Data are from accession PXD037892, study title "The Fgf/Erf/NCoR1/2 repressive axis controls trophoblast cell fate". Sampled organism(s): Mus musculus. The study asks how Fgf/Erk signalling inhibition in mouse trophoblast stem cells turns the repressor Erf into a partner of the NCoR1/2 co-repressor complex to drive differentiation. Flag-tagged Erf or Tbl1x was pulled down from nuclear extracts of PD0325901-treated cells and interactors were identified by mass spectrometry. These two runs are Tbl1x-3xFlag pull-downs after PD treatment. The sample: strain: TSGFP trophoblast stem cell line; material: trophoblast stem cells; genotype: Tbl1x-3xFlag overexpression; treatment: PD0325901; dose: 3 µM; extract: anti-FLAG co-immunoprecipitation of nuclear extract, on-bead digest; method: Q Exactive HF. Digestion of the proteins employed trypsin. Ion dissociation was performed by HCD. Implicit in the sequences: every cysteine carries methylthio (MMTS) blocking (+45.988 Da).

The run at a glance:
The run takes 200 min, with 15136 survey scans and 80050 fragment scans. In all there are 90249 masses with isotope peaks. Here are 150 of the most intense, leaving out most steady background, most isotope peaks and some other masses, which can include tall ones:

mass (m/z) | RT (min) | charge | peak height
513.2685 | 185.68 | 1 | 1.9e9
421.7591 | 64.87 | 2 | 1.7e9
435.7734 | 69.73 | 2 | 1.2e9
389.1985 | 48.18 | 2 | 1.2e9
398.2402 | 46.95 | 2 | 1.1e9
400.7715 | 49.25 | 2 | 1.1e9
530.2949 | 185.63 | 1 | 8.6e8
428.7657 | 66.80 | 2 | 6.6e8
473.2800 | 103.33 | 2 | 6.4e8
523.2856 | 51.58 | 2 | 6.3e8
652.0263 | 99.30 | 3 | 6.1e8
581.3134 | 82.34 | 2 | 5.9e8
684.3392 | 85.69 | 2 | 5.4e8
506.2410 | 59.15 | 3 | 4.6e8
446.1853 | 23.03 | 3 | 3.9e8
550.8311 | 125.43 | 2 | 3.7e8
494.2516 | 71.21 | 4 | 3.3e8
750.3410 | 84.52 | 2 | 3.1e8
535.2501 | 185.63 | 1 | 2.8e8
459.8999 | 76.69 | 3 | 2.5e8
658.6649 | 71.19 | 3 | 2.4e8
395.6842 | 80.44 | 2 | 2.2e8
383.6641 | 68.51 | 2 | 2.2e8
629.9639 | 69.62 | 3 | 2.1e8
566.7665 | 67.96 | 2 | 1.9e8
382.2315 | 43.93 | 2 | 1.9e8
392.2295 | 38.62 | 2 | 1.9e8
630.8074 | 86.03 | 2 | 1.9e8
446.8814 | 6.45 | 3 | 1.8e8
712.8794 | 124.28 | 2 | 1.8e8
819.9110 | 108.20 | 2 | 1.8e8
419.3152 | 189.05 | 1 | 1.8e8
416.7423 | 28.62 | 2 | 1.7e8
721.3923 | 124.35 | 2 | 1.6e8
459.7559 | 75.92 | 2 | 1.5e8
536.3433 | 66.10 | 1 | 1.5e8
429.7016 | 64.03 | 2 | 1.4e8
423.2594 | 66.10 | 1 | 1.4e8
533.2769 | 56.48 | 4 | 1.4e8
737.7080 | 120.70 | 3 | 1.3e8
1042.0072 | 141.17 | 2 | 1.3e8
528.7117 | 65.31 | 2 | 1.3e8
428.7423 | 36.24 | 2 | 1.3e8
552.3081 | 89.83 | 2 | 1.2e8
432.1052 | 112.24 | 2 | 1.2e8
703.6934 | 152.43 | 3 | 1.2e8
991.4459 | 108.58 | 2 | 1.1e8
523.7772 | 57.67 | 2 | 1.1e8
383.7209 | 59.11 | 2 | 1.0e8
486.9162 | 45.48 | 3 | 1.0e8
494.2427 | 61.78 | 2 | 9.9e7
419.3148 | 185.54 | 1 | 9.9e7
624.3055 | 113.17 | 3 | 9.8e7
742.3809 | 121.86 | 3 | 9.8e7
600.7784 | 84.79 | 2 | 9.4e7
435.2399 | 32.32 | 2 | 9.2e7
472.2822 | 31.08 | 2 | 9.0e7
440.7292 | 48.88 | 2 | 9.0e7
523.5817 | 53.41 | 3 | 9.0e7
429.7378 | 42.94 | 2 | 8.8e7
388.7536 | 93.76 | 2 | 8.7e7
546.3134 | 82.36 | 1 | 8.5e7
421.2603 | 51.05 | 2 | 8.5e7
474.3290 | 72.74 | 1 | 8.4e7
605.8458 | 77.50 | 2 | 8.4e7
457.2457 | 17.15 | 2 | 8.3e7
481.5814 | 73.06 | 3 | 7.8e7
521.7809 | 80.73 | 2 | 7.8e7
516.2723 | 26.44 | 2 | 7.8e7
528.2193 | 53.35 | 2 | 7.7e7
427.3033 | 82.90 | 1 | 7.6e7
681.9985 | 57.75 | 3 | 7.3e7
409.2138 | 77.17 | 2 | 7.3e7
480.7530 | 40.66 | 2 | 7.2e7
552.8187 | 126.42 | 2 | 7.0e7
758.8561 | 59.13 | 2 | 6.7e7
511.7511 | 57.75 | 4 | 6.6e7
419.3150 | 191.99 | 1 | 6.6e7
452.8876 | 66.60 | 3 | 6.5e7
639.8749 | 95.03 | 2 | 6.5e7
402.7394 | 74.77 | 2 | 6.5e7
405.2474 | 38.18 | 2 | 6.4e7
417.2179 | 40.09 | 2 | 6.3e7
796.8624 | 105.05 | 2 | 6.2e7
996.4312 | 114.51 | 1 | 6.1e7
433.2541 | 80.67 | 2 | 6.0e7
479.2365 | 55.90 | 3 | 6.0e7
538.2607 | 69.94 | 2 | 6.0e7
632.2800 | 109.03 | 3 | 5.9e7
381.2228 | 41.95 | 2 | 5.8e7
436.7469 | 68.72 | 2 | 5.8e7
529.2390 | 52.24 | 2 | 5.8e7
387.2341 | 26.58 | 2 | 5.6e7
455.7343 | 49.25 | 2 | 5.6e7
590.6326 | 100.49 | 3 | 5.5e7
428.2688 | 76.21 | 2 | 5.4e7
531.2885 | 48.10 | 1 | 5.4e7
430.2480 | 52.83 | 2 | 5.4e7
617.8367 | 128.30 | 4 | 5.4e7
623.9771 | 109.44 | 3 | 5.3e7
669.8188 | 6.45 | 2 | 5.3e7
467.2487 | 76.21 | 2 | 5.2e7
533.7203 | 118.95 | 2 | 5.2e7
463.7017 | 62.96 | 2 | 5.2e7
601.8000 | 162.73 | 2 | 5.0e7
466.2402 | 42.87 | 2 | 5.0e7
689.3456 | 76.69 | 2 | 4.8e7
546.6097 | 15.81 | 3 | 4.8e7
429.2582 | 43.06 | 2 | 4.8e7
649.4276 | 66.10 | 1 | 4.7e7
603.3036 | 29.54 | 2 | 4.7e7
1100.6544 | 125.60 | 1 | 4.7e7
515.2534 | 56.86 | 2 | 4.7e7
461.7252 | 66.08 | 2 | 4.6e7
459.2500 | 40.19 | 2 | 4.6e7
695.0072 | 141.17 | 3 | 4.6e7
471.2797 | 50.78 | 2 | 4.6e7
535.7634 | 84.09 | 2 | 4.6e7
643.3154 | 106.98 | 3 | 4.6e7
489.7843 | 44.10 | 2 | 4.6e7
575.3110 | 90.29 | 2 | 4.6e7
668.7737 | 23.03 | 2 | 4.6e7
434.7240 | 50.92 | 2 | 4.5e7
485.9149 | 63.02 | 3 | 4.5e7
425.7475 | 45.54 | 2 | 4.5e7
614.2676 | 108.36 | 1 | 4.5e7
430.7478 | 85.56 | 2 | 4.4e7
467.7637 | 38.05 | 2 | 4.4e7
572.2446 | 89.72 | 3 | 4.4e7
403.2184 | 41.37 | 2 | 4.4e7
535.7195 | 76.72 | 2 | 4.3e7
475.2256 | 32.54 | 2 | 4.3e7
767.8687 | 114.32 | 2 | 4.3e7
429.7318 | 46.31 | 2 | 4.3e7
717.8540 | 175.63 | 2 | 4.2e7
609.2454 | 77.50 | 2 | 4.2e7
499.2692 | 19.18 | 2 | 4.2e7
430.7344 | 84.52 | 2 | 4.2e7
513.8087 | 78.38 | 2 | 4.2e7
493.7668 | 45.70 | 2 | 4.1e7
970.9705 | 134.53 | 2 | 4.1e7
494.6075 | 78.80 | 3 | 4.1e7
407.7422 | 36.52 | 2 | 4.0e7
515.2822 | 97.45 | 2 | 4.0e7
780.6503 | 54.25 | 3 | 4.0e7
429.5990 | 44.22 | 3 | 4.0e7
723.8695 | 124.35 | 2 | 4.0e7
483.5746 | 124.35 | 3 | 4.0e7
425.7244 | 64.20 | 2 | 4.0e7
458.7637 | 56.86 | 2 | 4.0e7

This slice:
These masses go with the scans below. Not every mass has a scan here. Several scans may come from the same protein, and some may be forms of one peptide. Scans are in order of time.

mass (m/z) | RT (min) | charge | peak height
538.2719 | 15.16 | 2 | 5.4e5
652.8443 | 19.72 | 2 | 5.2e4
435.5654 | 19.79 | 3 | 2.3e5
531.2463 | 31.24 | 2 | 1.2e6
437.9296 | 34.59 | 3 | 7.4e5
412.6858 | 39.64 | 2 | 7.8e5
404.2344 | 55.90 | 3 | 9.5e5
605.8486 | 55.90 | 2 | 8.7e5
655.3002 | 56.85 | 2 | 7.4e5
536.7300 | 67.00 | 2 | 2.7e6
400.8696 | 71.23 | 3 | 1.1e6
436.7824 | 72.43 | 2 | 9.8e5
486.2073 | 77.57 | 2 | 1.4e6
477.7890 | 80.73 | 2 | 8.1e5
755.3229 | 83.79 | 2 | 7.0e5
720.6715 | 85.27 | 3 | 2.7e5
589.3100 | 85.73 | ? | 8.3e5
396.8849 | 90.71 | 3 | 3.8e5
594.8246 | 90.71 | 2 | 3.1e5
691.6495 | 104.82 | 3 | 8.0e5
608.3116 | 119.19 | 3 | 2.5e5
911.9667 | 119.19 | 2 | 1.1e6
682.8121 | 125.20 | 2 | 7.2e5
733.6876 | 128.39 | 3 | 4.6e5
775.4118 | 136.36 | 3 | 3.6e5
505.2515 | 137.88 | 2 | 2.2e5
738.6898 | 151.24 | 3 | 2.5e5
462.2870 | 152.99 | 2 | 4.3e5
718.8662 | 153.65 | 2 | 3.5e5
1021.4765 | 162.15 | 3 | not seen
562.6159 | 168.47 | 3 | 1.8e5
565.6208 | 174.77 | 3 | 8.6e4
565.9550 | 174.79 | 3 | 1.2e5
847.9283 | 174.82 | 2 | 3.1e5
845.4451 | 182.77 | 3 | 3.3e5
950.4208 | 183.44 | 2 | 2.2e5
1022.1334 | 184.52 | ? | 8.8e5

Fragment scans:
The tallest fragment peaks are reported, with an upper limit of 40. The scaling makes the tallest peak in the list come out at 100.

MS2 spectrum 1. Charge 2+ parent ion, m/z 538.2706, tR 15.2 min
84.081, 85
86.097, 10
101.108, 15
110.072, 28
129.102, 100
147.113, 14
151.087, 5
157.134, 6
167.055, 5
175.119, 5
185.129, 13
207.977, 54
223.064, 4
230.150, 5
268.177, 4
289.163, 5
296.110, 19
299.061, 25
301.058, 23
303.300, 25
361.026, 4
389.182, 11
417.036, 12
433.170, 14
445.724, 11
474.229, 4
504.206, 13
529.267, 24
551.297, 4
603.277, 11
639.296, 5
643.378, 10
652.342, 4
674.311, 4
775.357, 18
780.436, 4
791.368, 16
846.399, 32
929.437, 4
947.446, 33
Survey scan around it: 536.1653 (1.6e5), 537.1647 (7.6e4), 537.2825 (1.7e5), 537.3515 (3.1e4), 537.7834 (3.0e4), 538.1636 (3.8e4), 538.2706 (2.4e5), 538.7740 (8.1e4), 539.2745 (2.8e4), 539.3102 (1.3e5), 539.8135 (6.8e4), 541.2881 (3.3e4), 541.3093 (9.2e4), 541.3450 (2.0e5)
Interpretation: KTATAVAHCK [99%]
Source protein: Small ribosomal subunit protein uS9 (Rps16, P14131)
Peaks accounted for:
129.102 y(1)-H2O+
84.081 immonium K-NH3
947.446 y(9)+
846.399 y(8)+
110.072 immonium H
529.267 parent-H2O++
296.110 y(2)+
775.357 y(7)+
101.108 a(1)+
147.113 y(1)+
433.170 y(3)+
504.206 y(4)+
603.277 y(5)+
643.378 b(7)+
230.150 b(2)+
674.311 y(6)+
929.437 b(9)+
474.229 y(9)++
780.436 b(8)+

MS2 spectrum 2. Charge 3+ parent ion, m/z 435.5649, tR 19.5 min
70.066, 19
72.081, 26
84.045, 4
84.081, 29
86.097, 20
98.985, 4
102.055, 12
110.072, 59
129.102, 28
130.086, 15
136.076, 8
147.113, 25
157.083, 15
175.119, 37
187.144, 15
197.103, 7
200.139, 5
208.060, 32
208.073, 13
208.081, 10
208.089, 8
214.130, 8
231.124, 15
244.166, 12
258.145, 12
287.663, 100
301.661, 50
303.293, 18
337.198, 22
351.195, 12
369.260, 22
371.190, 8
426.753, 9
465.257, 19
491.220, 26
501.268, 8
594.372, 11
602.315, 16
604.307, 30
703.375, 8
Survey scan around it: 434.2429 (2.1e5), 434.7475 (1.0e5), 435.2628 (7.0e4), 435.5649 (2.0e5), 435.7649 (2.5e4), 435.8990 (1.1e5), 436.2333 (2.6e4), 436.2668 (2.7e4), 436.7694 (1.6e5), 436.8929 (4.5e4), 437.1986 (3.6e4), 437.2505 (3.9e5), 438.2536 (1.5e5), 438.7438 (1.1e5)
Interpretation: GRPPGHVLSNDR [99%]
Source protein: Deoxynucleotidyltransferase terminal-interacting protein 1 (Dnttip1, Q99LB0)
Peaks accounted for:
110.072 immonium H
301.661 b(6)++
175.119 y(1)+
604.307 y(5)+
491.220 y(4)+
72.081 immonium V
86.097 immonium L/I
465.257 b(5)+
70.066 immonium P
602.315 b(6)+
351.195 b(7)++
703.375 y(6)+
214.130 b(2)+
197.103 b(2)-NH3+

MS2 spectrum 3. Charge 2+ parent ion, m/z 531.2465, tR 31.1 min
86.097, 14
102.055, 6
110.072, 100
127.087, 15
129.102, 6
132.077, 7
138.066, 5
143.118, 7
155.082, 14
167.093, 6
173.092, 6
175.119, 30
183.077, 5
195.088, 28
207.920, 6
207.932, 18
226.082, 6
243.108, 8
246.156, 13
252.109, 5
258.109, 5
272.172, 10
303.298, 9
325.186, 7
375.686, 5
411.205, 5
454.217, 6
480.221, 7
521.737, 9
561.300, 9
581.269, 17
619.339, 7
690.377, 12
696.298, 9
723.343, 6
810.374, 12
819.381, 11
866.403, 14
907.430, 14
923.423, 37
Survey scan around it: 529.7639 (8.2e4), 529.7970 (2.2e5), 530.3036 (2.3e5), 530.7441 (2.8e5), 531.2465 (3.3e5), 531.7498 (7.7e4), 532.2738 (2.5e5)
Interpretation: NQEESIDAR [98%]
Source protein: Protein flightless-1 homolog (Flii, Q9JJ28)
Peaks accounted for:
175.119 y(1)+
86.097 immonium L/I
246.156 y(2)+
819.381 y(7)+
561.300 y(5)+
243.108 b(2)+
102.055 immonium E
226.082 b(2)-NH3+

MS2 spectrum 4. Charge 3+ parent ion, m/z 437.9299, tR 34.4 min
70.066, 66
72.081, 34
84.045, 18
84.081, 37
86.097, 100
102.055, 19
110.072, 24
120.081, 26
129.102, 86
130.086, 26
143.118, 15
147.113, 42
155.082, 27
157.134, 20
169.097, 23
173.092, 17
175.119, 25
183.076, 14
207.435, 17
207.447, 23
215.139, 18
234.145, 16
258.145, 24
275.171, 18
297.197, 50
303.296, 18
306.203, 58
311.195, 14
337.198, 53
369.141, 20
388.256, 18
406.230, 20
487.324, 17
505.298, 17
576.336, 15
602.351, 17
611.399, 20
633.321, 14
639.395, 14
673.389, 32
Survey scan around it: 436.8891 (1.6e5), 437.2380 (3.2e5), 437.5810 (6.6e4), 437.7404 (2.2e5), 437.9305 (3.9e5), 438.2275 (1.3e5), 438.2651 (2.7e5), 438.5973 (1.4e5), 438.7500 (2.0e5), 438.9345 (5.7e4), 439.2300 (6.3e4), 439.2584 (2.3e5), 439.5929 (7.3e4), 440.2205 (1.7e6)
Interpretation: GRKPSLPAVTASK [99%]
Source protein: Kinesin-like protein KIF18B (Kif18b, Q6PFD6)
Peaks accounted for:
86.097 immonium L/I
129.102 y(1)-H2O+
70.066 immonium P
337.198 y(7)++
147.113 y(1)+
84.081 immonium K-NH3
72.081 immonium V
673.389 y(7)+
130.086 y(1)-NH3+
611.399 a(6)+
406.230 y(4)+
505.298 y(5)+
234.145 y(2)+
576.336 y(6)+
639.395 b(6)+
311.195 b(6)-H2O++

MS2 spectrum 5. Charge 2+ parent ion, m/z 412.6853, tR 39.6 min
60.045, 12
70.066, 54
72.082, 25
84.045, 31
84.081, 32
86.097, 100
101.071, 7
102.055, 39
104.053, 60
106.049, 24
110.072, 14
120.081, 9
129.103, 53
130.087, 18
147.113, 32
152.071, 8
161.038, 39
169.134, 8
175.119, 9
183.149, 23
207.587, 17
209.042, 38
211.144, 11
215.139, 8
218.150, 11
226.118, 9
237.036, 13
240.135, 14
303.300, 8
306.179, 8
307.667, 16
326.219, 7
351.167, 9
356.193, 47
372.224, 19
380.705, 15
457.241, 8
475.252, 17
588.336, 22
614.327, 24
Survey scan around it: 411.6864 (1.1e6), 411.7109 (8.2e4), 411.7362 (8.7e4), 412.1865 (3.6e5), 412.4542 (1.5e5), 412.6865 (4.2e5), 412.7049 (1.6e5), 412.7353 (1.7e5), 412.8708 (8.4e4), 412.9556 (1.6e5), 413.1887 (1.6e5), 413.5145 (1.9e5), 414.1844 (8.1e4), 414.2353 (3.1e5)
Interpretation: SCLEQAK [95%]
Source protein: Deoxynucleotidyltransferase terminal-interacting protein 1 (Dnttip1, Q99LB0)
Peaks accounted for:
86.097 immonium L/I
129.103 y(1)-H2O+
102.055 immonium E
209.042 a(2)+
84.081 immonium K-NH3
147.113 y(1)+
84.045 immonium E-H2O
588.336 y(5)+
130.087 y(1)-NH3+
475.252 y(4)+
237.036 b(2)+
60.045 a(1)+
218.150 y(2)+
457.241 y(4)-H2O+
101.071 immonium Q

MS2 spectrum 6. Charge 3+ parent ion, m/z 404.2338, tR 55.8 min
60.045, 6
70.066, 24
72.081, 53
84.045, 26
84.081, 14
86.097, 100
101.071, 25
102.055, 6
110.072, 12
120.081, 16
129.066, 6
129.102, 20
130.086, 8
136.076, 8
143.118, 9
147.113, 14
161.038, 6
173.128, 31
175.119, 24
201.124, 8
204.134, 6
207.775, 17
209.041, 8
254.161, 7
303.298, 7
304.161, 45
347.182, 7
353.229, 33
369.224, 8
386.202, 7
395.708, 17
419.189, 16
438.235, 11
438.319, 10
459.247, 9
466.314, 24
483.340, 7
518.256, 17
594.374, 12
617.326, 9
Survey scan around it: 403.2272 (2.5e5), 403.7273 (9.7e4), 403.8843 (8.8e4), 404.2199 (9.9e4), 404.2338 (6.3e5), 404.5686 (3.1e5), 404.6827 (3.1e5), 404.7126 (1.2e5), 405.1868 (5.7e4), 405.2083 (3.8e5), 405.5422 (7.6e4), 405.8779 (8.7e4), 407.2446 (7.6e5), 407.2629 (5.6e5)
Interpretation: RPVIQVVDER [99%]
Source protein: Kinesin-like protein KIF18B (Kif18b, Q6PFD6)
Peaks accounted for:
86.097 immonium L/I
72.081 immonium V
304.161 y(2)+
353.229 b(3)+
84.045 immonium E-H2O
101.071 immonium Q
466.314 b(4)+
70.066 immonium P
175.119 y(1)+
518.256 y(4)+
419.189 y(3)+
594.374 b(5)+
438.319 a(4)+
617.326 y(5)+
254.161 b(2)+
102.055 immonium E

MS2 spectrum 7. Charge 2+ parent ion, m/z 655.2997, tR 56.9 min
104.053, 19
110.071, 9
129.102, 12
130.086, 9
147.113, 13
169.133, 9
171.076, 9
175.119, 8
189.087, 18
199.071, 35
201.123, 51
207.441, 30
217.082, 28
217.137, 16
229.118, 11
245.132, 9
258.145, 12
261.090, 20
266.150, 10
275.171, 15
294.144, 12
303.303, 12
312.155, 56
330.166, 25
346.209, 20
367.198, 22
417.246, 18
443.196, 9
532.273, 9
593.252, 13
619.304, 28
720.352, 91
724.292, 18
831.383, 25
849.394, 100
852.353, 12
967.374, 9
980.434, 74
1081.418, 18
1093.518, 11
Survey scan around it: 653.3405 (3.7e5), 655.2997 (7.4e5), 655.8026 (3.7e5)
Interpretation: ESLMETSDAAQK [99%]
Source protein: DNA mismatch repair protein Mlh1 (Mlh1, Q9JK91)
Peaks accounted for:
849.394 y(8)+
720.352 y(7)+
980.434 y(9)+
312.155 b(3)-H2O+
201.123 internal-SL
199.071 b(2)-H2O+
217.082 b(2)+
619.304 y(6)+
831.383 y(8)-H2O+
330.166 b(3)+
261.090 internal-ME
346.209 y(3)+
104.053 immonium M
417.246 y(4)+
189.087 a(2)+
217.137 internal-LM-CO
275.171 y(2)+
147.113 y(1)+
129.102 y(1)-H2O+
258.145 y(2)-NH3+
1093.518 y(10)+
245.132 internal-LM
532.273 y(5)+
443.196 b(4)-H2O+
130.086 y(1)-NH3+

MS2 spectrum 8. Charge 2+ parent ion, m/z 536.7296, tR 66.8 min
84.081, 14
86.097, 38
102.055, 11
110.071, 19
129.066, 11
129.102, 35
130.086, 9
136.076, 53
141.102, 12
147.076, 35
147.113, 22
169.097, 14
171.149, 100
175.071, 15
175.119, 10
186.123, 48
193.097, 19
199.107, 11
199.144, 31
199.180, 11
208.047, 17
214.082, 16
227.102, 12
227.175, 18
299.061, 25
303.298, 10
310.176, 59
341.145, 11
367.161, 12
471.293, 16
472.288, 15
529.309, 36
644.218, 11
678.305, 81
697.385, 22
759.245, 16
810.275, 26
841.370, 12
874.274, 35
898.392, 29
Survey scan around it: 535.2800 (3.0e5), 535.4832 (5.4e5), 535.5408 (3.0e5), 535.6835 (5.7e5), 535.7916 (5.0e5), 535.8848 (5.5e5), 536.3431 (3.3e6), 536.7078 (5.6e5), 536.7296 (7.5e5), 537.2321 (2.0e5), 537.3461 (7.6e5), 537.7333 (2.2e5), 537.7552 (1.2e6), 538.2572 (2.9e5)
Interpretation: SSGYCGPVTR [99%]
Source protein: Kinesin-like protein KIF18B (Kif18b, Q6PFD6)
Peaks accounted for:
678.305 y(6)+
136.076 immonium Y
529.309 y(5)+
147.076 a(2)+
898.392 y(8)+
214.082 b(3)-H2O+
175.071 b(2)+
472.288 y(4)+
841.370 y(7)+
175.119 y(1)+

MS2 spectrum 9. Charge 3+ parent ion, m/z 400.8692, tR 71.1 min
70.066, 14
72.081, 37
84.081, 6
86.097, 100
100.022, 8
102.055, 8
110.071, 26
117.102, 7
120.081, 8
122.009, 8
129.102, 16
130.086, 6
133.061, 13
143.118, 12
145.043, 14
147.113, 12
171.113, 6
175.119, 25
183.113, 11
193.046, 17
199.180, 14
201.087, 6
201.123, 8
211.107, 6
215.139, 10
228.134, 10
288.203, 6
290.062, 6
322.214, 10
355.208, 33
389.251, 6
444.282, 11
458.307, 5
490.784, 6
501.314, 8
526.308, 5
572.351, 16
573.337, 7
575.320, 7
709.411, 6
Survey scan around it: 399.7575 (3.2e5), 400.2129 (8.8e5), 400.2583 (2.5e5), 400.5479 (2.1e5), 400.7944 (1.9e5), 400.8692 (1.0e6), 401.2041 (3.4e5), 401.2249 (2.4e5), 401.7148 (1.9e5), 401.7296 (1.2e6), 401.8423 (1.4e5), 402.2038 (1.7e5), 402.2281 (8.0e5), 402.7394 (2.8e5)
Interpretation: ACSAIHAVNLR [99%]
Source protein: Protein flightless-1 homolog (Flii, Q9JJ28)
Peaks accounted for:
86.097 immonium L/I
72.081 immonium V
355.208 y(6)++
110.071 immonium H
175.119 y(1)+
193.046 a(2)+
572.351 y(5)+
143.118 internal-AV-CO
228.134 internal-NL
501.314 y(4)+
290.062 b(3)-H2O+
171.113 internal-AV
288.203 y(2)+
709.411 y(6)+
490.784 y(9)++

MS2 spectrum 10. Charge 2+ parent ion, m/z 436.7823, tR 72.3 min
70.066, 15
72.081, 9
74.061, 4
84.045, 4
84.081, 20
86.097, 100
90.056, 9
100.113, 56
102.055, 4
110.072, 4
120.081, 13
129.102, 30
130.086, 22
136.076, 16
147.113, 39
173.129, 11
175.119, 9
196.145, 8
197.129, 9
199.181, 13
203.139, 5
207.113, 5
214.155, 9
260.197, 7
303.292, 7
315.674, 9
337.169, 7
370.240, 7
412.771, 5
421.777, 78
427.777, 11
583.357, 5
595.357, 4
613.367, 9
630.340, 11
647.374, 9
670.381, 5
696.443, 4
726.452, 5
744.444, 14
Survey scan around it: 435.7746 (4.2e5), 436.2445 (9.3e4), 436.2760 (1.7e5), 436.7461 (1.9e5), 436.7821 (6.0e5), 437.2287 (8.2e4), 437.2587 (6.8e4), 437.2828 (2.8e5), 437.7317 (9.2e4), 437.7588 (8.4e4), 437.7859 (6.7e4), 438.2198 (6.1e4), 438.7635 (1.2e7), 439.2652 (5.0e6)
Interpretation: EIRLTLK [90%]
Source protein: Kinesin-like protein KIF18B (Kif18b, Q6PFD6)
Peaks accounted for:
86.097 immonium L/I
147.113 y(1)+
129.102 y(1)-H2O+
130.086 y(1)-NH3+
84.081 immonium K-NH3
427.777 parent-H2O++
613.367 b(5)+
260.197 y(2)+
726.452 b(6)+
74.061 immonium T
595.357 b(5)-H2O+
102.055 a(1)+
84.045 immonium E-H2O

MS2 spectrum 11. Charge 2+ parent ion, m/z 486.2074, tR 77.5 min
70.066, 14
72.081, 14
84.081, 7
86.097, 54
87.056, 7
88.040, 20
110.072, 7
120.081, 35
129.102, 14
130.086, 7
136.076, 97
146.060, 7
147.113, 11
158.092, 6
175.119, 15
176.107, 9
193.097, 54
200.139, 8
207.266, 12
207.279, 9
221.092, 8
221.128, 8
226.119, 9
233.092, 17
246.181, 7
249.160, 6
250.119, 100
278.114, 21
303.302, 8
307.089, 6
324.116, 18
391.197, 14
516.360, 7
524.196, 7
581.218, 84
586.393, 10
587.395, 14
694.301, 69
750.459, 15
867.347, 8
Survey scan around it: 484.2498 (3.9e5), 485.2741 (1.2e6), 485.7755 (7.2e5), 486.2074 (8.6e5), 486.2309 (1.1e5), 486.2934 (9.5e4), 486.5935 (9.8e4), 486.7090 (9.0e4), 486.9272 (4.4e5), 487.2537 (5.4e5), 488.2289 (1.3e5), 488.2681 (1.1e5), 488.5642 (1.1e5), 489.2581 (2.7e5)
Interpretation: NYLGAECR [99%]
Source protein: Protein flightless-1 homolog (Flii, Q9JJ28)
Peaks accounted for:
250.119 a(2)+
136.076 immonium Y
581.218 y(5)+
694.301 y(6)+
86.097 immonium L/I
278.114 b(2)+
324.116 y(2)+
175.119 y(1)+
391.197 b(3)+
87.056 a(1)+
524.196 y(4)+
158.092 y(1)-NH3+
307.089 y(2)-NH3+

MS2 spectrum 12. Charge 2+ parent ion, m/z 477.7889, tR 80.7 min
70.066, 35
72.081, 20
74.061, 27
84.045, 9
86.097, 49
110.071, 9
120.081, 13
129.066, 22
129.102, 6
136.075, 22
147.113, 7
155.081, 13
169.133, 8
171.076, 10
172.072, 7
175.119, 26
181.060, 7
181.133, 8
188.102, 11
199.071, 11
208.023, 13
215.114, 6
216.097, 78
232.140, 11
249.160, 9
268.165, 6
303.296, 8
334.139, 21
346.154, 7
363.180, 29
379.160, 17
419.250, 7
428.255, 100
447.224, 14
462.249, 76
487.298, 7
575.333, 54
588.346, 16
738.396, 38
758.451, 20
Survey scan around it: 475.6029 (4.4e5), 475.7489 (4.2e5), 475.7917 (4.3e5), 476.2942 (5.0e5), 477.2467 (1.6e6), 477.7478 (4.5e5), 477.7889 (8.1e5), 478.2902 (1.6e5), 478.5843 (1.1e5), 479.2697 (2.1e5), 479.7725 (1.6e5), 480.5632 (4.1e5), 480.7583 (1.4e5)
Interpretation: VPGLTQALR [99%]
Source protein: Kinesin-like protein KIF18B (Kif18b, Q6PFD6)
Peaks accounted for:
428.255 y(8)++
86.097 immonium L/I
70.066 immonium P
74.061 immonium T
175.119 y(1)+
758.451 y(7)+
72.081 immonium V
588.346 y(5)+
84.045 immonium Q-NH3
169.133 a(2)+
487.298 y(4)+
419.250 y(8)-H2O++
268.165 internal-PGL
Another precursor seems to contribute: TNYLVMGR [z=2] - b(2)+ 216.097, y(2)+ 232.140, y(3)+ 363.180, b(3)+ 379.160, y(4)+ 462.249, y(5)+ 575.333, y(6)+ 738.396

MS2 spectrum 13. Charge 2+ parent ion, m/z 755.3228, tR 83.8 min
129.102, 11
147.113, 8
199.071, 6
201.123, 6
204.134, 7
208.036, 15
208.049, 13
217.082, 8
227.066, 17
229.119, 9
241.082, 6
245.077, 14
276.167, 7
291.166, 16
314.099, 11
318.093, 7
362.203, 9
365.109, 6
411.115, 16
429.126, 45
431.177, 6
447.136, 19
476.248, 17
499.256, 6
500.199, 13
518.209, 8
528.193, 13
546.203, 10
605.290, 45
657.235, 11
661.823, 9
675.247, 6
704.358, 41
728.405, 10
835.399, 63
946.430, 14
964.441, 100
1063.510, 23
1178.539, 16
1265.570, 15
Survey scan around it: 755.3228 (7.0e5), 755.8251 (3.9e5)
Interpretation: EDSDVEMVENASGK [99%]
Source protein: DNA mismatch repair protein Mlh1 (Mlh1, Q9JK91)
Peaks accounted for:
964.441 y(9)+
835.399 y(8)+
605.290 y(6)+
429.126 b(4)-H2O+
704.358 y(7)+
1063.510 y(10)+
447.136 b(4)+
227.066 b(2)-H2O+
476.248 y(5)+
1178.539 y(11)+
291.166 y(3)+
1265.570 y(12)+
245.077 b(2)+
946.430 y(9)-H2O+
528.193 b(5)-H2O+
129.102 y(1)-H2O+
314.099 b(3)-H2O+
657.235 b(6)-H2O+
546.203 b(5)+
362.203 y(4)+
229.119 internal-VE
147.113 y(1)+
518.209 a(5)+
217.082 a(2)+
204.134 y(2)+
318.093 internal-DSD
201.123 internal-VE-CO
675.247 b(6)+
431.177 internal-SDVE

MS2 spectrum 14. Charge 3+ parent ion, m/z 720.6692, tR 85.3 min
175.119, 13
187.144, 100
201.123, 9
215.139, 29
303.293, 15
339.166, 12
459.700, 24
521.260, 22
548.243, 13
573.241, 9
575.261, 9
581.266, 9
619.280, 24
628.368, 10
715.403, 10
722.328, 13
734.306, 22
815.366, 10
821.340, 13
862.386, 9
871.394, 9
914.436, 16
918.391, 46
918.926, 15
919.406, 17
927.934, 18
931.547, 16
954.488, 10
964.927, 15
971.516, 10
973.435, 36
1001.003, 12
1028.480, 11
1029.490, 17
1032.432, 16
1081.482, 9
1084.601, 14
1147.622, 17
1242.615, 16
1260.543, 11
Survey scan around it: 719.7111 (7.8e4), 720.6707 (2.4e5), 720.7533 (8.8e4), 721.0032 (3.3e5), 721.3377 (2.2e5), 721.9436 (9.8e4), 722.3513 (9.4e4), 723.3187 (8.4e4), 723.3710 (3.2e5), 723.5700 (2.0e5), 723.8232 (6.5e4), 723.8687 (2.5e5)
Interpretation: TIASNYHLEVNPSDAGNSDR [99%]
Source protein: Replication factor C subunit 3 (Rfc3, Q8R323)
Peaks accounted for:
187.144 a(2)+
918.391 y(9)+
973.435 y(18)++
215.139 b(2)+
619.280 y(6)+
459.700 y(9)++
734.306 y(7)+
1032.432 y(10)+
1242.615 b(11)+
964.927 y(18)-NH3++
821.340 y(8)+
548.243 y(5)+
175.119 y(1)+
1260.543 y(12)+

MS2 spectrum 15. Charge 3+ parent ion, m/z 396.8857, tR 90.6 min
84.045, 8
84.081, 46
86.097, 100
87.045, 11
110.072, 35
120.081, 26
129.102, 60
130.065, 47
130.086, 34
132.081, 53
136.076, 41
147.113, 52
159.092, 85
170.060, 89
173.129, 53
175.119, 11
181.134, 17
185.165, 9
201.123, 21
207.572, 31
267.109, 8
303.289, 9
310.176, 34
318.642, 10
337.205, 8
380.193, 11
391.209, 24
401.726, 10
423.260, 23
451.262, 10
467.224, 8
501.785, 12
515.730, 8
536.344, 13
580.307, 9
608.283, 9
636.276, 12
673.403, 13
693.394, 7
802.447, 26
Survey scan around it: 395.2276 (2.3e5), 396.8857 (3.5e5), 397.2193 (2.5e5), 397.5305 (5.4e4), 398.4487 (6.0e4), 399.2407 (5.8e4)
Interpretation: WTVEHIIYK [99%]
Source protein: DNA mismatch repair protein Mlh1 (Mlh1, Q9JK91)
Peaks accounted for:
86.097 immonium L/I
159.092 immonium W
129.102 y(1)-H2O+
173.129 internal-TV-CO
147.113 y(1)+
84.081 immonium K-NH3
136.076 immonium Y
110.072 immonium H
310.176 y(2)+
130.086 y(1)-NH3+
802.447 y(6)+
391.209 parent-NH3+++
423.260 y(3)+
201.123 internal-TV
673.403 y(5)+
536.344 y(4)+
501.785 y(8)++
380.193 internal-EHI
401.726 y(6)++
451.262 y(7)++
467.224 internal-TVEH
337.205 y(5)++
267.109 internal-EH
84.045 immonium E-H2O

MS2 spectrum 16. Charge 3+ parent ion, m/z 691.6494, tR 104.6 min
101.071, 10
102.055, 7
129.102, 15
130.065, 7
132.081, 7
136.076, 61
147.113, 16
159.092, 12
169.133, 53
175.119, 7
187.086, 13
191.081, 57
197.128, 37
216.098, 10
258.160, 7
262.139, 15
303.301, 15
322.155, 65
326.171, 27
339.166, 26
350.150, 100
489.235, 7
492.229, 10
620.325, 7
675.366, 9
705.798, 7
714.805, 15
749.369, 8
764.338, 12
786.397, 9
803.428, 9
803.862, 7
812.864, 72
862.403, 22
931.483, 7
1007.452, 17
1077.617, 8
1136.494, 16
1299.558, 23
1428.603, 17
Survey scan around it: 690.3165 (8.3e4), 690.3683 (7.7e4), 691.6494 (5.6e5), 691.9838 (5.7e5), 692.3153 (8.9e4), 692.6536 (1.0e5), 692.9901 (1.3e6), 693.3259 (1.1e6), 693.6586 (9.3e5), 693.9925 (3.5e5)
Interpretation: YWVPVEYEEEEKTEDK [99%]
Source protein: Protein flightless-1 homolog (Flii, Q9JJ28)
Peaks accounted for:
350.150 b(2)+
812.864 y(13)++
322.155 a(2)+
136.076 immonium Y
169.133 internal-VP-CO
197.128 internal-VP
326.171 internal-PVE
1299.558 y(10)+
862.403 y(14)++
1428.603 y(11)+
1007.452 y(8)+
147.113 y(1)+
1136.494 y(9)+
714.805 y(11)++
129.102 y(1)-H2O+
262.139 y(2)+
187.086 y(3)-H2O++
159.092 immonium W
764.338 y(12)++
492.229 y(4)+
749.369 y(6)+
705.798 y(11)-H2O++
803.862 y(13)-H2O++
102.055 immonium E
489.235 internal-PVEY
620.325 y(5)+

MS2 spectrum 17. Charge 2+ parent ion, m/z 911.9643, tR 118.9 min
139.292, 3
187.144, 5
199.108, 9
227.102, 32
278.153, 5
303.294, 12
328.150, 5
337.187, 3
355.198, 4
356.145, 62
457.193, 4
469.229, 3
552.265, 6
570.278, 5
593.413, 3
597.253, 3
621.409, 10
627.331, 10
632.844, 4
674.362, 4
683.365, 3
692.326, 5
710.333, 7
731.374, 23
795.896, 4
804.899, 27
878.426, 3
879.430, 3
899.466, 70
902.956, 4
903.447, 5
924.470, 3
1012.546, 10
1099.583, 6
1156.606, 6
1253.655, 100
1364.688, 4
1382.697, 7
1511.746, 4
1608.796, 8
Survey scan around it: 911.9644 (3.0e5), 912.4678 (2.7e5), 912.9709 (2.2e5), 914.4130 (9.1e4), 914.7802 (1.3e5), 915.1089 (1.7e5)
Interpretation: LTPEEPGSLPAPNLEMK [99%]
Source protein: Kinesin-like protein KIF18B (Kif18b, Q6PFD6)
Peaks accounted for:
1253.655 y(12)+
899.466 y(8)+
356.145 internal-PEE
227.102 internal-PE
804.899 y(15)++
731.374 y(6)+
627.331 y(12)++
1012.546 y(9)+
199.108 internal-TP
1608.796 y(15)+
1382.697 y(13)+
1156.606 y(11)+
552.265 b(5)-H2O+
1099.583 y(10)+
903.447 parent-NH3++
328.150 internal-TPE
570.278 b(5)+
187.144 a(2)+
278.153 y(2)+
902.956 parent-H2O++
1364.688 y(13)-H2O+
795.896 y(15)-H2O++
355.198 internal-PGSL
1511.746 y(14)+
457.193 internal-TPEE
597.253 internal-PEEPGS
924.470 b(9)+

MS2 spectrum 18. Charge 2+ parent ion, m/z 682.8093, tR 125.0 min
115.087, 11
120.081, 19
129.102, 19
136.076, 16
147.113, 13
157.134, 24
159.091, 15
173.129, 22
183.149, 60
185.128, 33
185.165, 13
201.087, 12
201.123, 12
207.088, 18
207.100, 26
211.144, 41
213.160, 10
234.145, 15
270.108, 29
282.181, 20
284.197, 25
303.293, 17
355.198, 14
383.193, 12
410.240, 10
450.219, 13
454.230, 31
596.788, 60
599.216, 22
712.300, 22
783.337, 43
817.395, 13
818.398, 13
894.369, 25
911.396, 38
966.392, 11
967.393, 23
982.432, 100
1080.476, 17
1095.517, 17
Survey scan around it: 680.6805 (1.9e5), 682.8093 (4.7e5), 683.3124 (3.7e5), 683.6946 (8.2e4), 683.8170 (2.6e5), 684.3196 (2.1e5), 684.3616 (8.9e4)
Interpretation: GDPLAQALCSESK [99%]
Source protein: Kinesin-like protein KIF18B (Kif18b, Q6PFD6)
Peaks accounted for:
982.432 y(9)+
596.788 y(11)++
183.149 internal-PL-CO
783.337 y(7)+
211.144 internal-PL
911.396 y(8)+
185.128 internal-LA
454.230 b(5)+
270.108 b(3)+
894.369 y(8)-NH3+
157.134 internal-LA-CO
712.300 y(6)+
599.216 y(5)+
282.181 internal-PLA
129.102 y(1)-H2O+
1095.517 y(10)+
234.145 y(2)+
355.198 a(4)+
147.113 y(1)+
450.219 y(4)+
383.193 b(4)+
410.240 internal-PLAQ

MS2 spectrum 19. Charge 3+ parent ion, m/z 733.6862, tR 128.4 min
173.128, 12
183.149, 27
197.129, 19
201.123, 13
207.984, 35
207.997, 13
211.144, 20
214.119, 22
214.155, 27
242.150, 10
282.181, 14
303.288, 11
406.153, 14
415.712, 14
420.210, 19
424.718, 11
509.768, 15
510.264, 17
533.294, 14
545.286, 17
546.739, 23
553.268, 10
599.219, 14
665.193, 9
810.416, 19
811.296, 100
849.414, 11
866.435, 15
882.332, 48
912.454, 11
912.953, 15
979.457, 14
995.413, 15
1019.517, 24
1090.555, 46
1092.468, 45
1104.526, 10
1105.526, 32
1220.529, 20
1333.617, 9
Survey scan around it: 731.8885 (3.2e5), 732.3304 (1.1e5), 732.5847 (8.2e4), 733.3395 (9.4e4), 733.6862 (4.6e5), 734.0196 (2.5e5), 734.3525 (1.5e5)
Interpretation: QLN(deam)GLTHTLGAPLAPDCTSDK [85%]
Source protein: Kinesin-like protein KIF18B (Kif18b, Q6PFD6)
Peaks accounted for:
811.296 y(7)+
882.332 y(8)+
1090.555 b(11)-NH3+
1092.468 y(10)+
183.149 internal-PL-CO
214.155 a(2)+
1019.517 b(10)-NH3+
546.739 y(10)++
211.144 internal-PL
1220.529 y(12)+
545.286 b(11)-H2O++
995.413 y(9)+
866.435 b(8)+
509.768 b(10)-H2O++
282.181 internal-APL
406.153 y(7)++
979.457 y(19)++
599.219 y(5)+
849.414 b(8)-NH3+
424.718 b(8)-H2O++
242.150 b(2)+
665.193 internal-PDCTSD
1333.617 y(13)+

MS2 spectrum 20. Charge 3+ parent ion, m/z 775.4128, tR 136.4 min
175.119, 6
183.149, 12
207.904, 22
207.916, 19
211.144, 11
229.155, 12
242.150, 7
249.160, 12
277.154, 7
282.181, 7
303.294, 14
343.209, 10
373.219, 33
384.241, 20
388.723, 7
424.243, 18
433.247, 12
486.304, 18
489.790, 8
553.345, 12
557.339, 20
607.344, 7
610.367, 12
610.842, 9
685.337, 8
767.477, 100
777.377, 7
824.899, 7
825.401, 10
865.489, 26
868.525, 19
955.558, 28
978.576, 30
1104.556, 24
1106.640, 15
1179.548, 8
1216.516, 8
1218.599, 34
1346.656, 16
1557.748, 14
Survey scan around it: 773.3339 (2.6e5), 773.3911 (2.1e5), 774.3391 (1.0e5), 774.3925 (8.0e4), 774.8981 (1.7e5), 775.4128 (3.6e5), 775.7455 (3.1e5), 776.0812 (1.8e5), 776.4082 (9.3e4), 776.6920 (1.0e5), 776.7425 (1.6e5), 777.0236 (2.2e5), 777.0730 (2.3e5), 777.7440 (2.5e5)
Interpretation: SRVPLGPSALQNCSTPLALPTR [99%]
Source protein: Kinesin-like protein KIF18B (Kif18b, Q6PFD6)
Peaks accounted for:
767.477 y(7)+
1218.599 y(11)+
373.219 y(3)+
978.576 b(10)+
955.558 y(9)+
865.489 b(9)+
1104.556 y(10)+
384.241 y(7)++
557.339 y(5)+
868.525 y(8)+
424.243 b(9)-H2O++
486.304 y(4)+
1346.656 y(12)+
1106.640 b(11)+
1557.748 b(15)+
433.247 b(9)++
183.149 internal-PL-CO
553.345 b(5)+
610.367 b(6)+
211.144 internal-PL
343.209 b(3)+
610.842 b(12)++
685.337 b(13)++
489.790 b(10)++
388.723 b(8)-H2O++
282.181 internal-PLA
242.150 internal-LQ
175.119 y(1)+

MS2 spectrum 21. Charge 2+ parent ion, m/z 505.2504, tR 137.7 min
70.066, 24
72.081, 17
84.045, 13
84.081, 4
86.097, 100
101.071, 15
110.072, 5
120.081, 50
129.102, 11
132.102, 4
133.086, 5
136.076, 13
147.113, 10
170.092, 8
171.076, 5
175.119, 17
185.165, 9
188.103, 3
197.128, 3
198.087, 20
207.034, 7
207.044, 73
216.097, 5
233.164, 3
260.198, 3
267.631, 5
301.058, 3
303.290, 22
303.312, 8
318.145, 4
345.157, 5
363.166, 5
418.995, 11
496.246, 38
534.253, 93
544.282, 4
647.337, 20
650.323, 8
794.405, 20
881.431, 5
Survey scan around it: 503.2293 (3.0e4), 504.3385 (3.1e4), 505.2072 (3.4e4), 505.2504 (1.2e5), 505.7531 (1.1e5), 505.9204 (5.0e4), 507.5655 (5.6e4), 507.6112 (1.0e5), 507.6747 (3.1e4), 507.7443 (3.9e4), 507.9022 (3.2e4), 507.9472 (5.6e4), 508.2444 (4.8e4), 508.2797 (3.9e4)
Interpretation: QSFLPCLR [99%]
Source protein: Kinesin-like protein KIF18B (Kif18b, Q6PFD6)
Peaks accounted for:
86.097 immonium L/I
534.253 y(4)+
120.081 immonium F
496.246 parent-H2O++
70.066 immonium P
198.087 b(2)-H2O+
794.405 y(6)+
647.337 y(5)+
175.119 y(1)+
101.071 a(1)+
84.045 immonium Q-NH3
363.166 b(3)+
267.631 y(4)++
216.097 b(2)+
345.157 b(3)-H2O+
881.431 y(7)+
188.103 a(2)+

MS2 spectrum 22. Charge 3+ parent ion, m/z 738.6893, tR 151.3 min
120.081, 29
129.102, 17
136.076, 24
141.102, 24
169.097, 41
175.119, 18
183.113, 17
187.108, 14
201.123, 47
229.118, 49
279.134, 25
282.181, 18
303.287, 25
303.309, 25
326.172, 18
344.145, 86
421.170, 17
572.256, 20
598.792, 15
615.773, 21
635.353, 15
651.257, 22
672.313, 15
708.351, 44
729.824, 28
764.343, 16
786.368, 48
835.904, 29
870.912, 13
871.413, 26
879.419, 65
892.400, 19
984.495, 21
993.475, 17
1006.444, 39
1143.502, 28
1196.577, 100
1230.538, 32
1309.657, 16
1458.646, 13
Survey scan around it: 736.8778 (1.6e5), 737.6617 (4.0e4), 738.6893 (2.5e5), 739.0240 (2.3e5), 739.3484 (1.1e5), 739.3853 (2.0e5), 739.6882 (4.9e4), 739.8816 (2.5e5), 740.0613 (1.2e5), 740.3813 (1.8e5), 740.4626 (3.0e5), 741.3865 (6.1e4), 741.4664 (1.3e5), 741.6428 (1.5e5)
Interpretation: LDDLSVLDLSHNQLTECPR [99%]
Source protein: Protein flightless-1 homolog (Flii, Q9JJ28)
Peaks accounted for:
344.145 b(3)+
879.419 y(15)++
229.118 b(2)+
786.368 y(13)++
201.123 a(2)+
169.097 internal-SV-H2O
1006.444 y(8)+
1230.538 y(10)+
835.904 y(14)++
1143.502 y(9)+
729.824 y(12)++
871.413 y(15)-NH3++ M+1
651.257 y(5)+
615.773 y(10)++
572.256 y(9)++
892.400 y(7)+
175.119 y(1)+
421.170 y(3)+
993.475 y(17)++
764.343 y(6)+
672.313 y(11)++
187.108 internal-SV
1458.646 y(12)+
870.912 y(15)-NH3++

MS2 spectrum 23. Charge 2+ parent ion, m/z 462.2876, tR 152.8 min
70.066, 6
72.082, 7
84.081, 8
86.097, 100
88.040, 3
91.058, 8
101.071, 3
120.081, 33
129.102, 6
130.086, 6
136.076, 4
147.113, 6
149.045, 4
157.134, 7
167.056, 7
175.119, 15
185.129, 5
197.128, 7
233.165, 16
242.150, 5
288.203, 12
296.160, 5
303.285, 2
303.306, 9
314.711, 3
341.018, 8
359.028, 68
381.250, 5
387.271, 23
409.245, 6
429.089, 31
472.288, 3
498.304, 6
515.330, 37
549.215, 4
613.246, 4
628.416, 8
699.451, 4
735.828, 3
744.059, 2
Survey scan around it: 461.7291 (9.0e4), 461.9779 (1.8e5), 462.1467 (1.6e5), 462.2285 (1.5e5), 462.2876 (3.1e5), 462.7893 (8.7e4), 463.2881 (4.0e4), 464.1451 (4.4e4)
Interpretation: (pyro)-QLALQVLR [99%]
Source protein: Kinesin-like protein KIF18B (Kif18b, Q6PFD6)
Peaks accounted for:
86.097 immonium L/I
515.330 y(4)+
387.271 y(3)+
175.119 y(1)+
288.203 y(2)+
628.416 y(5)+
197.128 a(2)+
72.082 immonium V
157.134 internal-LA-CO
498.304 y(4)-NH3+
409.245 b(4)+
381.250 a(4)+
242.150 internal-LQ
185.129 internal-LA
296.160 b(3)+
699.451 y(6)+
314.711 y(5)++
101.071 immonium Q

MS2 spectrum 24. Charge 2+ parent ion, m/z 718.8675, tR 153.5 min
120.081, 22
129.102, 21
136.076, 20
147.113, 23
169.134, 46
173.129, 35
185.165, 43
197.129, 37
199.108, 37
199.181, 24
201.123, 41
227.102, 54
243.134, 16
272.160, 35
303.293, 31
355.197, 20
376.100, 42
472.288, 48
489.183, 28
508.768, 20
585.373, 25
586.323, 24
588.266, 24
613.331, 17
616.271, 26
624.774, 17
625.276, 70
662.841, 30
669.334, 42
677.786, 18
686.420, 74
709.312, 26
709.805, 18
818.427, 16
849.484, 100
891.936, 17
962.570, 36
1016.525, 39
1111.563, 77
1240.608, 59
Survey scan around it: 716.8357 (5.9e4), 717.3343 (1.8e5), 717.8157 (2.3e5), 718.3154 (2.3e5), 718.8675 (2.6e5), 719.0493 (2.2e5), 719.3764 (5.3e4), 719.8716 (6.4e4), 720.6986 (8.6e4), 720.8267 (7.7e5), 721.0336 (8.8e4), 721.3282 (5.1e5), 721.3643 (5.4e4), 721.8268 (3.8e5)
Interpretation: VPECLYTLPSLR [99%]
Source protein: Protein flightless-1 homolog (Flii, Q9JJ28)
Peaks accounted for:
849.484 y(7)+
1111.563 y(9)+
686.420 y(6)+
1240.608 y(10)+
227.102 internal-PE
472.288 y(4)+
169.134 a(2)+
669.334 y(11)++
376.100 internal-PEC
201.123 internal-SL
197.129 b(2)+
199.108 internal-PE-CO
962.570 y(8)+
173.129 internal-SL-CO
489.183 internal-PECL
585.373 y(5)+
136.076 immonium Y

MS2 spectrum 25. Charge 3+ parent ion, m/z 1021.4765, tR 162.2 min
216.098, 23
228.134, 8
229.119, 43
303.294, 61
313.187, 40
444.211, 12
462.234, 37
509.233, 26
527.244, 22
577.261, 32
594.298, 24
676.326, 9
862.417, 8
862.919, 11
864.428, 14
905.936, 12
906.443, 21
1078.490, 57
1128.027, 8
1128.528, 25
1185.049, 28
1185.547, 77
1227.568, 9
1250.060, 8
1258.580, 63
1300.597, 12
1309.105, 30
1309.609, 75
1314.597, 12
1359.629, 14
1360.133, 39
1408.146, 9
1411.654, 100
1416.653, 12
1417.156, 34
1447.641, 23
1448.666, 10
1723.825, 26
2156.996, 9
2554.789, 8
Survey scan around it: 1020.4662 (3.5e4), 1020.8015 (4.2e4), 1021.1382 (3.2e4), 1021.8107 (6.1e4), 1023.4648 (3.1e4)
Interpretation: DLNTTFNVSEESPSKPSFQEFVDWEK isolated at M+2 [99%]
Source protein: Kinesin-like protein KIF18B (Kif18b, Q6PFD6)
Peaks accounted for:
1411.654 y(11)+
1185.547 y(20)++ M+1
1309.609 y(22)++ M+1
1258.580 y(21)++
1078.490 y(18)++
229.119 b(2)+
313.187 internal-PSK
1360.133 y(23)++ M+1
462.234 y(3)+
1417.156 y(24)++ M+1
577.261 y(4)+
1309.105 y(22)++
1185.049 y(20)++
1723.825 y(14)+
1128.528 y(19)++ M+1
216.098 internal-NT
527.244 b(5)-H2O+
906.443 y(15)++ M+1
1359.629 y(23)++
1314.597 y(10)+
1416.653 y(24)++
1300.597 y(22)-NH3++
444.211 b(4)+
905.936 y(15)++
862.919 y(14)++ M+1
676.326 y(5)+
1227.568 y(9)+
1408.146 y(24)-NH3++
1128.027 y(19)++
1250.060 y(21)-NH3++
228.134 internal-LN
862.417 y(14)++

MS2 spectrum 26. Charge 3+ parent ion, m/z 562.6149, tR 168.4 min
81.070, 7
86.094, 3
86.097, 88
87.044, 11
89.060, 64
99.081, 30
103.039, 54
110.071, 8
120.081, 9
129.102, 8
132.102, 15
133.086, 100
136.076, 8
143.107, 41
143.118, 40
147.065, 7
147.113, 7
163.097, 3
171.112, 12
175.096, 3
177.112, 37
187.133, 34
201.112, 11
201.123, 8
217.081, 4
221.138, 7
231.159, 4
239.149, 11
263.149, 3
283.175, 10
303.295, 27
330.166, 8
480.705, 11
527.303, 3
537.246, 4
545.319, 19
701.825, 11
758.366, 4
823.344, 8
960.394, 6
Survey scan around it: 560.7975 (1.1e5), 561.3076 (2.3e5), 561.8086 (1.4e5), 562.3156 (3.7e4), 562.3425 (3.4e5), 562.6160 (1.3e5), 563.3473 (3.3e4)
Interpretation: GLLSELLHNCDGQLK [90%]
Source protein: Replication factor C subunit 3 (Rfc3, Q8R323)
Peaks accounted for:
86.097 immonium L/I
143.118 a(2)+
171.112 b(2)+
701.825 y(12)++
480.705 y(8)++
823.344 y(7)+
129.102 y(1)-H2O+
110.071 immonium H
330.166 internal-LSE
147.113 y(1)+
960.394 y(8)+
758.366 y(13)++
537.246 y(9)++

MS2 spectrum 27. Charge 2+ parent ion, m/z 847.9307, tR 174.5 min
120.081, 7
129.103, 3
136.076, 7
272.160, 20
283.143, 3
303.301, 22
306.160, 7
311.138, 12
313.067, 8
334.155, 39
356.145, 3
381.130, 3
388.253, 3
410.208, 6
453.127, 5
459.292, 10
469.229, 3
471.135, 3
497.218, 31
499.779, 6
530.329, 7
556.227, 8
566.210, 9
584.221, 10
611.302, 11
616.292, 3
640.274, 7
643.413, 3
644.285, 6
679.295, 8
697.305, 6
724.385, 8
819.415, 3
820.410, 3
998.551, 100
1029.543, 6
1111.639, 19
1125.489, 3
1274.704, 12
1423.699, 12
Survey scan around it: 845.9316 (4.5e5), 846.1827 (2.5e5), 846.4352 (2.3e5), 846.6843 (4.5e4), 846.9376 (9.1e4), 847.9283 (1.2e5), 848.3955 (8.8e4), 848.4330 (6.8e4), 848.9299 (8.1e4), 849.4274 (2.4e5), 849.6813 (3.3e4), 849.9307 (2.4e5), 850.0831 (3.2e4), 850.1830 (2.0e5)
Interpretation: TGLCYLPEELAALQK [99%]
Source protein: Protein flightless-1 homolog (Flii, Q9JJ28)
Peaks accounted for:
998.551 y(9)+
272.160 b(3)+
1111.639 y(10)+
1423.699 y(12)+
1274.704 y(11)+
611.302 internal-PEELAA
459.292 y(4)+
584.221 b(5)+
566.210 b(5)-H2O+
679.295 b(6)-H2O+
556.227 a(5)+
313.067 internal-CY
136.076 immonium Y
530.329 y(5)+
499.779 y(9)++
697.305 b(6)+
469.229 internal-LPEE
388.253 y(3)+
129.103 y(1)-H2O+
356.145 internal-PEE
643.413 y(6)+

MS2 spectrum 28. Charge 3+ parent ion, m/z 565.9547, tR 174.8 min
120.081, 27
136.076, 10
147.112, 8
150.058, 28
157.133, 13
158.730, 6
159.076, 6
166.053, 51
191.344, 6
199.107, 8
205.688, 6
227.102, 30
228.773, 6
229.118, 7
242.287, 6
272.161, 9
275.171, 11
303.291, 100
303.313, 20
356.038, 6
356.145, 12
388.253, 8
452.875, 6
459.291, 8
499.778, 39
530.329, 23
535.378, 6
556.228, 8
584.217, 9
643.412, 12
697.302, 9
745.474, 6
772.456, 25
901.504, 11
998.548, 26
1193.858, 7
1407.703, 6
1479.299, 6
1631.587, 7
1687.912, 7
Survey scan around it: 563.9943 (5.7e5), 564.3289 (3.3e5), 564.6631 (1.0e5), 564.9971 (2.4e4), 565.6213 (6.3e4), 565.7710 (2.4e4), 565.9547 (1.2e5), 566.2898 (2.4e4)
Interpretation: TGLCYLPEELAALQK isolated at M+1 [99%]
Source protein: Protein flightless-1 homolog (Flii, Q9JJ28)
Peaks accounted for:
499.778 y(9)++
998.548 y(9)+
772.456 y(7)+
530.329 y(5)+
356.145 internal-PEE
643.412 y(6)+
901.504 y(8)+
275.171 y(2)+
136.076 immonium Y
697.302 b(6)+
584.217 b(5)+
272.161 b(3)+
556.228 a(5)+
147.112 y(1)+
459.291 y(4)+
388.253 y(3)+
159.076 b(2)+

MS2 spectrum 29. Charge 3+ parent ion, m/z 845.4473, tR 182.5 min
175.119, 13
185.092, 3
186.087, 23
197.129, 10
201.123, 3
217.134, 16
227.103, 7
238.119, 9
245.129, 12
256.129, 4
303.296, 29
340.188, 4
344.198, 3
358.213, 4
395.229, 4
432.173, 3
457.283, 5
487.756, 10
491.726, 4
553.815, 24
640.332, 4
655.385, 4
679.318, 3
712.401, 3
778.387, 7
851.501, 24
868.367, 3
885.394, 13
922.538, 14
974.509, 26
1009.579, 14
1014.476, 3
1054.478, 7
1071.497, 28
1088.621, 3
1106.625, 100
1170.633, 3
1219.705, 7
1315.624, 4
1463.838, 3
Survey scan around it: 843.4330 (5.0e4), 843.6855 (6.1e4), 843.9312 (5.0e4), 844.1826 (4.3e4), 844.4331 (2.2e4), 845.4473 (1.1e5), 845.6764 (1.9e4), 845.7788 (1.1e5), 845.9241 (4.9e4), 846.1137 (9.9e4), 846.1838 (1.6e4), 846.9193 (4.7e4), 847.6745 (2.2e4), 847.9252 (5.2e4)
Interpretation: VSPELNSTDQPFLPSAPVFIFTK [90%]
Source protein: Kinesin-like protein KIF18B (Kif18b, Q6PFD6)
Peaks accounted for:
1106.625 y(10)+
1071.497 b(10)+
851.501 y(7)+
553.815 y(10)++
217.134 internal-PF-CO
922.538 y(8)+
1009.579 y(9)+
245.129 internal-PF
197.129 internal-PV
238.119 internal-PSA-H2O
1054.478 b(10)-NH3+
227.103 internal-PE
1219.705 y(11)+
457.283 internal-PVFI
395.229 y(3)+
358.213 internal-PFL
640.332 b(6)+
256.129 internal-PSA
340.188 internal-PEL
1315.624 b(12)+
655.385 y(5)+
344.198 internal-PVF
185.092 internal-SP
1088.621 y(10)-H2O+
432.173 internal-STDQ
1463.838 y(13)+

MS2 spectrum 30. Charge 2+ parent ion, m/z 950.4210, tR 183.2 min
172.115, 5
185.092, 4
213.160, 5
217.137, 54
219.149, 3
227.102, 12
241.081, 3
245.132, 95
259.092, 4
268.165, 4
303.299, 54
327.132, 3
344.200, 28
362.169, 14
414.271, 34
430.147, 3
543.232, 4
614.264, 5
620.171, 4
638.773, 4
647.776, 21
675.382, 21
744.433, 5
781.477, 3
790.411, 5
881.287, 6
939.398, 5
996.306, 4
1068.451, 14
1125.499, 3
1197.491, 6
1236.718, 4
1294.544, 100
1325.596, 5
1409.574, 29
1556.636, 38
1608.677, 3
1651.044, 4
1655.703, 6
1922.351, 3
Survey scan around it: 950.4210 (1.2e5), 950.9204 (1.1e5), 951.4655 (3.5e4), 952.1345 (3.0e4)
Interpretation: MLVFDPEECDGGFPGLK [99%]
Source protein: Kinesin-like protein KIF18B (Kif18b, Q6PFD6)
Peaks accounted for:
1294.544 y(12)+
245.132 b(2)+
217.137 a(2)+
1556.636 y(14)+
414.271 y(4)+
1409.574 y(13)+
344.200 b(3)+
647.776 y(12)++
675.382 y(7)+
1068.451 y(10)+
362.169 internal-VFD
227.102 internal-PE
1655.703 y(15)+
1197.491 y(11)+
790.411 y(8)+
213.160 internal-LV
939.398 y(9)+
620.171 internal-PEECD
268.165 internal-PGL
259.092 internal-EE
638.773 y(12)-H2O++
241.081 internal-EE-H2O

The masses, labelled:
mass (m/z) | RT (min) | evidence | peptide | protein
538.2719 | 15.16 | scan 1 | KTATAVAHCK | Rps16
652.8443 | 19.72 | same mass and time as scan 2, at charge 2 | GRPPGHVLSNDR | Dnttip1
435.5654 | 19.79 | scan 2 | GRPPGHVLSNDR | Dnttip1
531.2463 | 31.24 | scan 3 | NQEESIDAR | Flii
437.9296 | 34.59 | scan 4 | GRKPSLPAVTASK | Kif18b
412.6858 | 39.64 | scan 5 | SCLEQAK | Dnttip1
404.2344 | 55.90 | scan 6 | RPVIQVVDER | Kif18b
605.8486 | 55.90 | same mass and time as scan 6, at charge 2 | RPVIQVVDER | Kif18b
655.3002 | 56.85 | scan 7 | ESLMETSDAAQK | Mlh1
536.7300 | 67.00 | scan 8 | SSGYCGPVTR | Kif18b
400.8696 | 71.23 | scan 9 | ACSAIHAVNLR | Flii
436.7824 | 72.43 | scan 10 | EIRLTLK | Kif18b
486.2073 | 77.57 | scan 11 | NYLGAECR | Flii
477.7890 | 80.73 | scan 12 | VPGLTQALR | Kif18b
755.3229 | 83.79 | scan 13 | EDSDVEMVENASGK | Mlh1
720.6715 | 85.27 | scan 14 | TIASNYHLEVNPSDAGNSDR | Rfc3
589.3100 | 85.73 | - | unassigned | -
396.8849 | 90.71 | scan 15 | WTVEHIIYK | Mlh1
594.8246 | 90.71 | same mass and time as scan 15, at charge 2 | WTVEHIIYK | Mlh1
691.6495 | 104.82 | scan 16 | YWVPVEYEEEEKTEDK | Flii
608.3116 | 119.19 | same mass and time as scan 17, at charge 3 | LTPEEPGSLPAPNLEMK | Kif18b
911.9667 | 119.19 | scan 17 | LTPEEPGSLPAPNLEMK | Kif18b
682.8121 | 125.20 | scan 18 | GDPLAQALCSESK | Kif18b
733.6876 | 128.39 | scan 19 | QLN(deam)GLTHTLGAPLAPDCTSDK | Kif18b
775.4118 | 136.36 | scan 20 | SRVPLGPSALQNCSTPLALPTR | Kif18b
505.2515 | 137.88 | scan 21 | QSFLPCLR | Kif18b
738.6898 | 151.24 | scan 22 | LDDLSVLDLSHNQLTECPR | Flii
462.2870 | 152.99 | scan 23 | (pyro)-QLALQVLR | Kif18b
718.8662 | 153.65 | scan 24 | VPECLYTLPSLR | Flii
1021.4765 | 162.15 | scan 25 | DLNTTFNVSEESPSKPSFQEFVDWEK isolated at M+2 | Kif18b
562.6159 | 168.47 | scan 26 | GLLSELLHNCDGQLK | Rfc3
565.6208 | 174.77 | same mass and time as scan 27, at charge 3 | TGLCYLPEELAALQK | Flii
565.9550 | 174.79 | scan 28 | TGLCYLPEELAALQK isolated at M+1 | Flii
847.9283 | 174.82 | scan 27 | TGLCYLPEELAALQK | Flii
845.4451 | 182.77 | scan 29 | VSPELNSTDQPFLPSAPVFIFTK | Kif18b
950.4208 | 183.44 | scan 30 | MLVFDPEECDGGFPGLK | Kif18b
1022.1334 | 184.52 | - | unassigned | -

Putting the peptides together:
- Scans 2 and 5: 2 peptides of Deoxynucleotidyltransferase terminal-interacting protein 1 (Dnttip1, Q99LB0). These scans cover residues 120-126 and 168-179 of its 328 residues.
- Scans 3, 9, 11, 16, 22, 24, 27 and 28: 7 peptides of Protein flightless-1 homolog (Flii, Q9JJ28). These scans cover residues 43-57, 103-121, 238-249, 459-467, 559-577 and 940-955 of its 1271 residues.
- Scans 4, 6, 8, 10, 12, 17, 18, 19, 20, 21, 23, 25, 29 and 30: 14 peptides of Kinesin-like protein KIF18B (Kif18b, Q6PFD6). These scans cover residues 29-55, 240-248, 352-358, 510-517, 567-589, 594-614, 627-643, 647-654 and 692-775 of its 834 residues.
- Scans 7, 13 and 15: 3 peptides of DNA mismatch repair protein Mlh1 (Mlh1, Q9JK91). These scans cover residues 452-463, 479-492 and 718-726 of its 760 residues.
- Scans 14 and 26: 2 peptides of Replication factor C subunit 3 (Rfc3, Q8R323). These scans cover residues 86-105 and 294-308 of its 356 residues.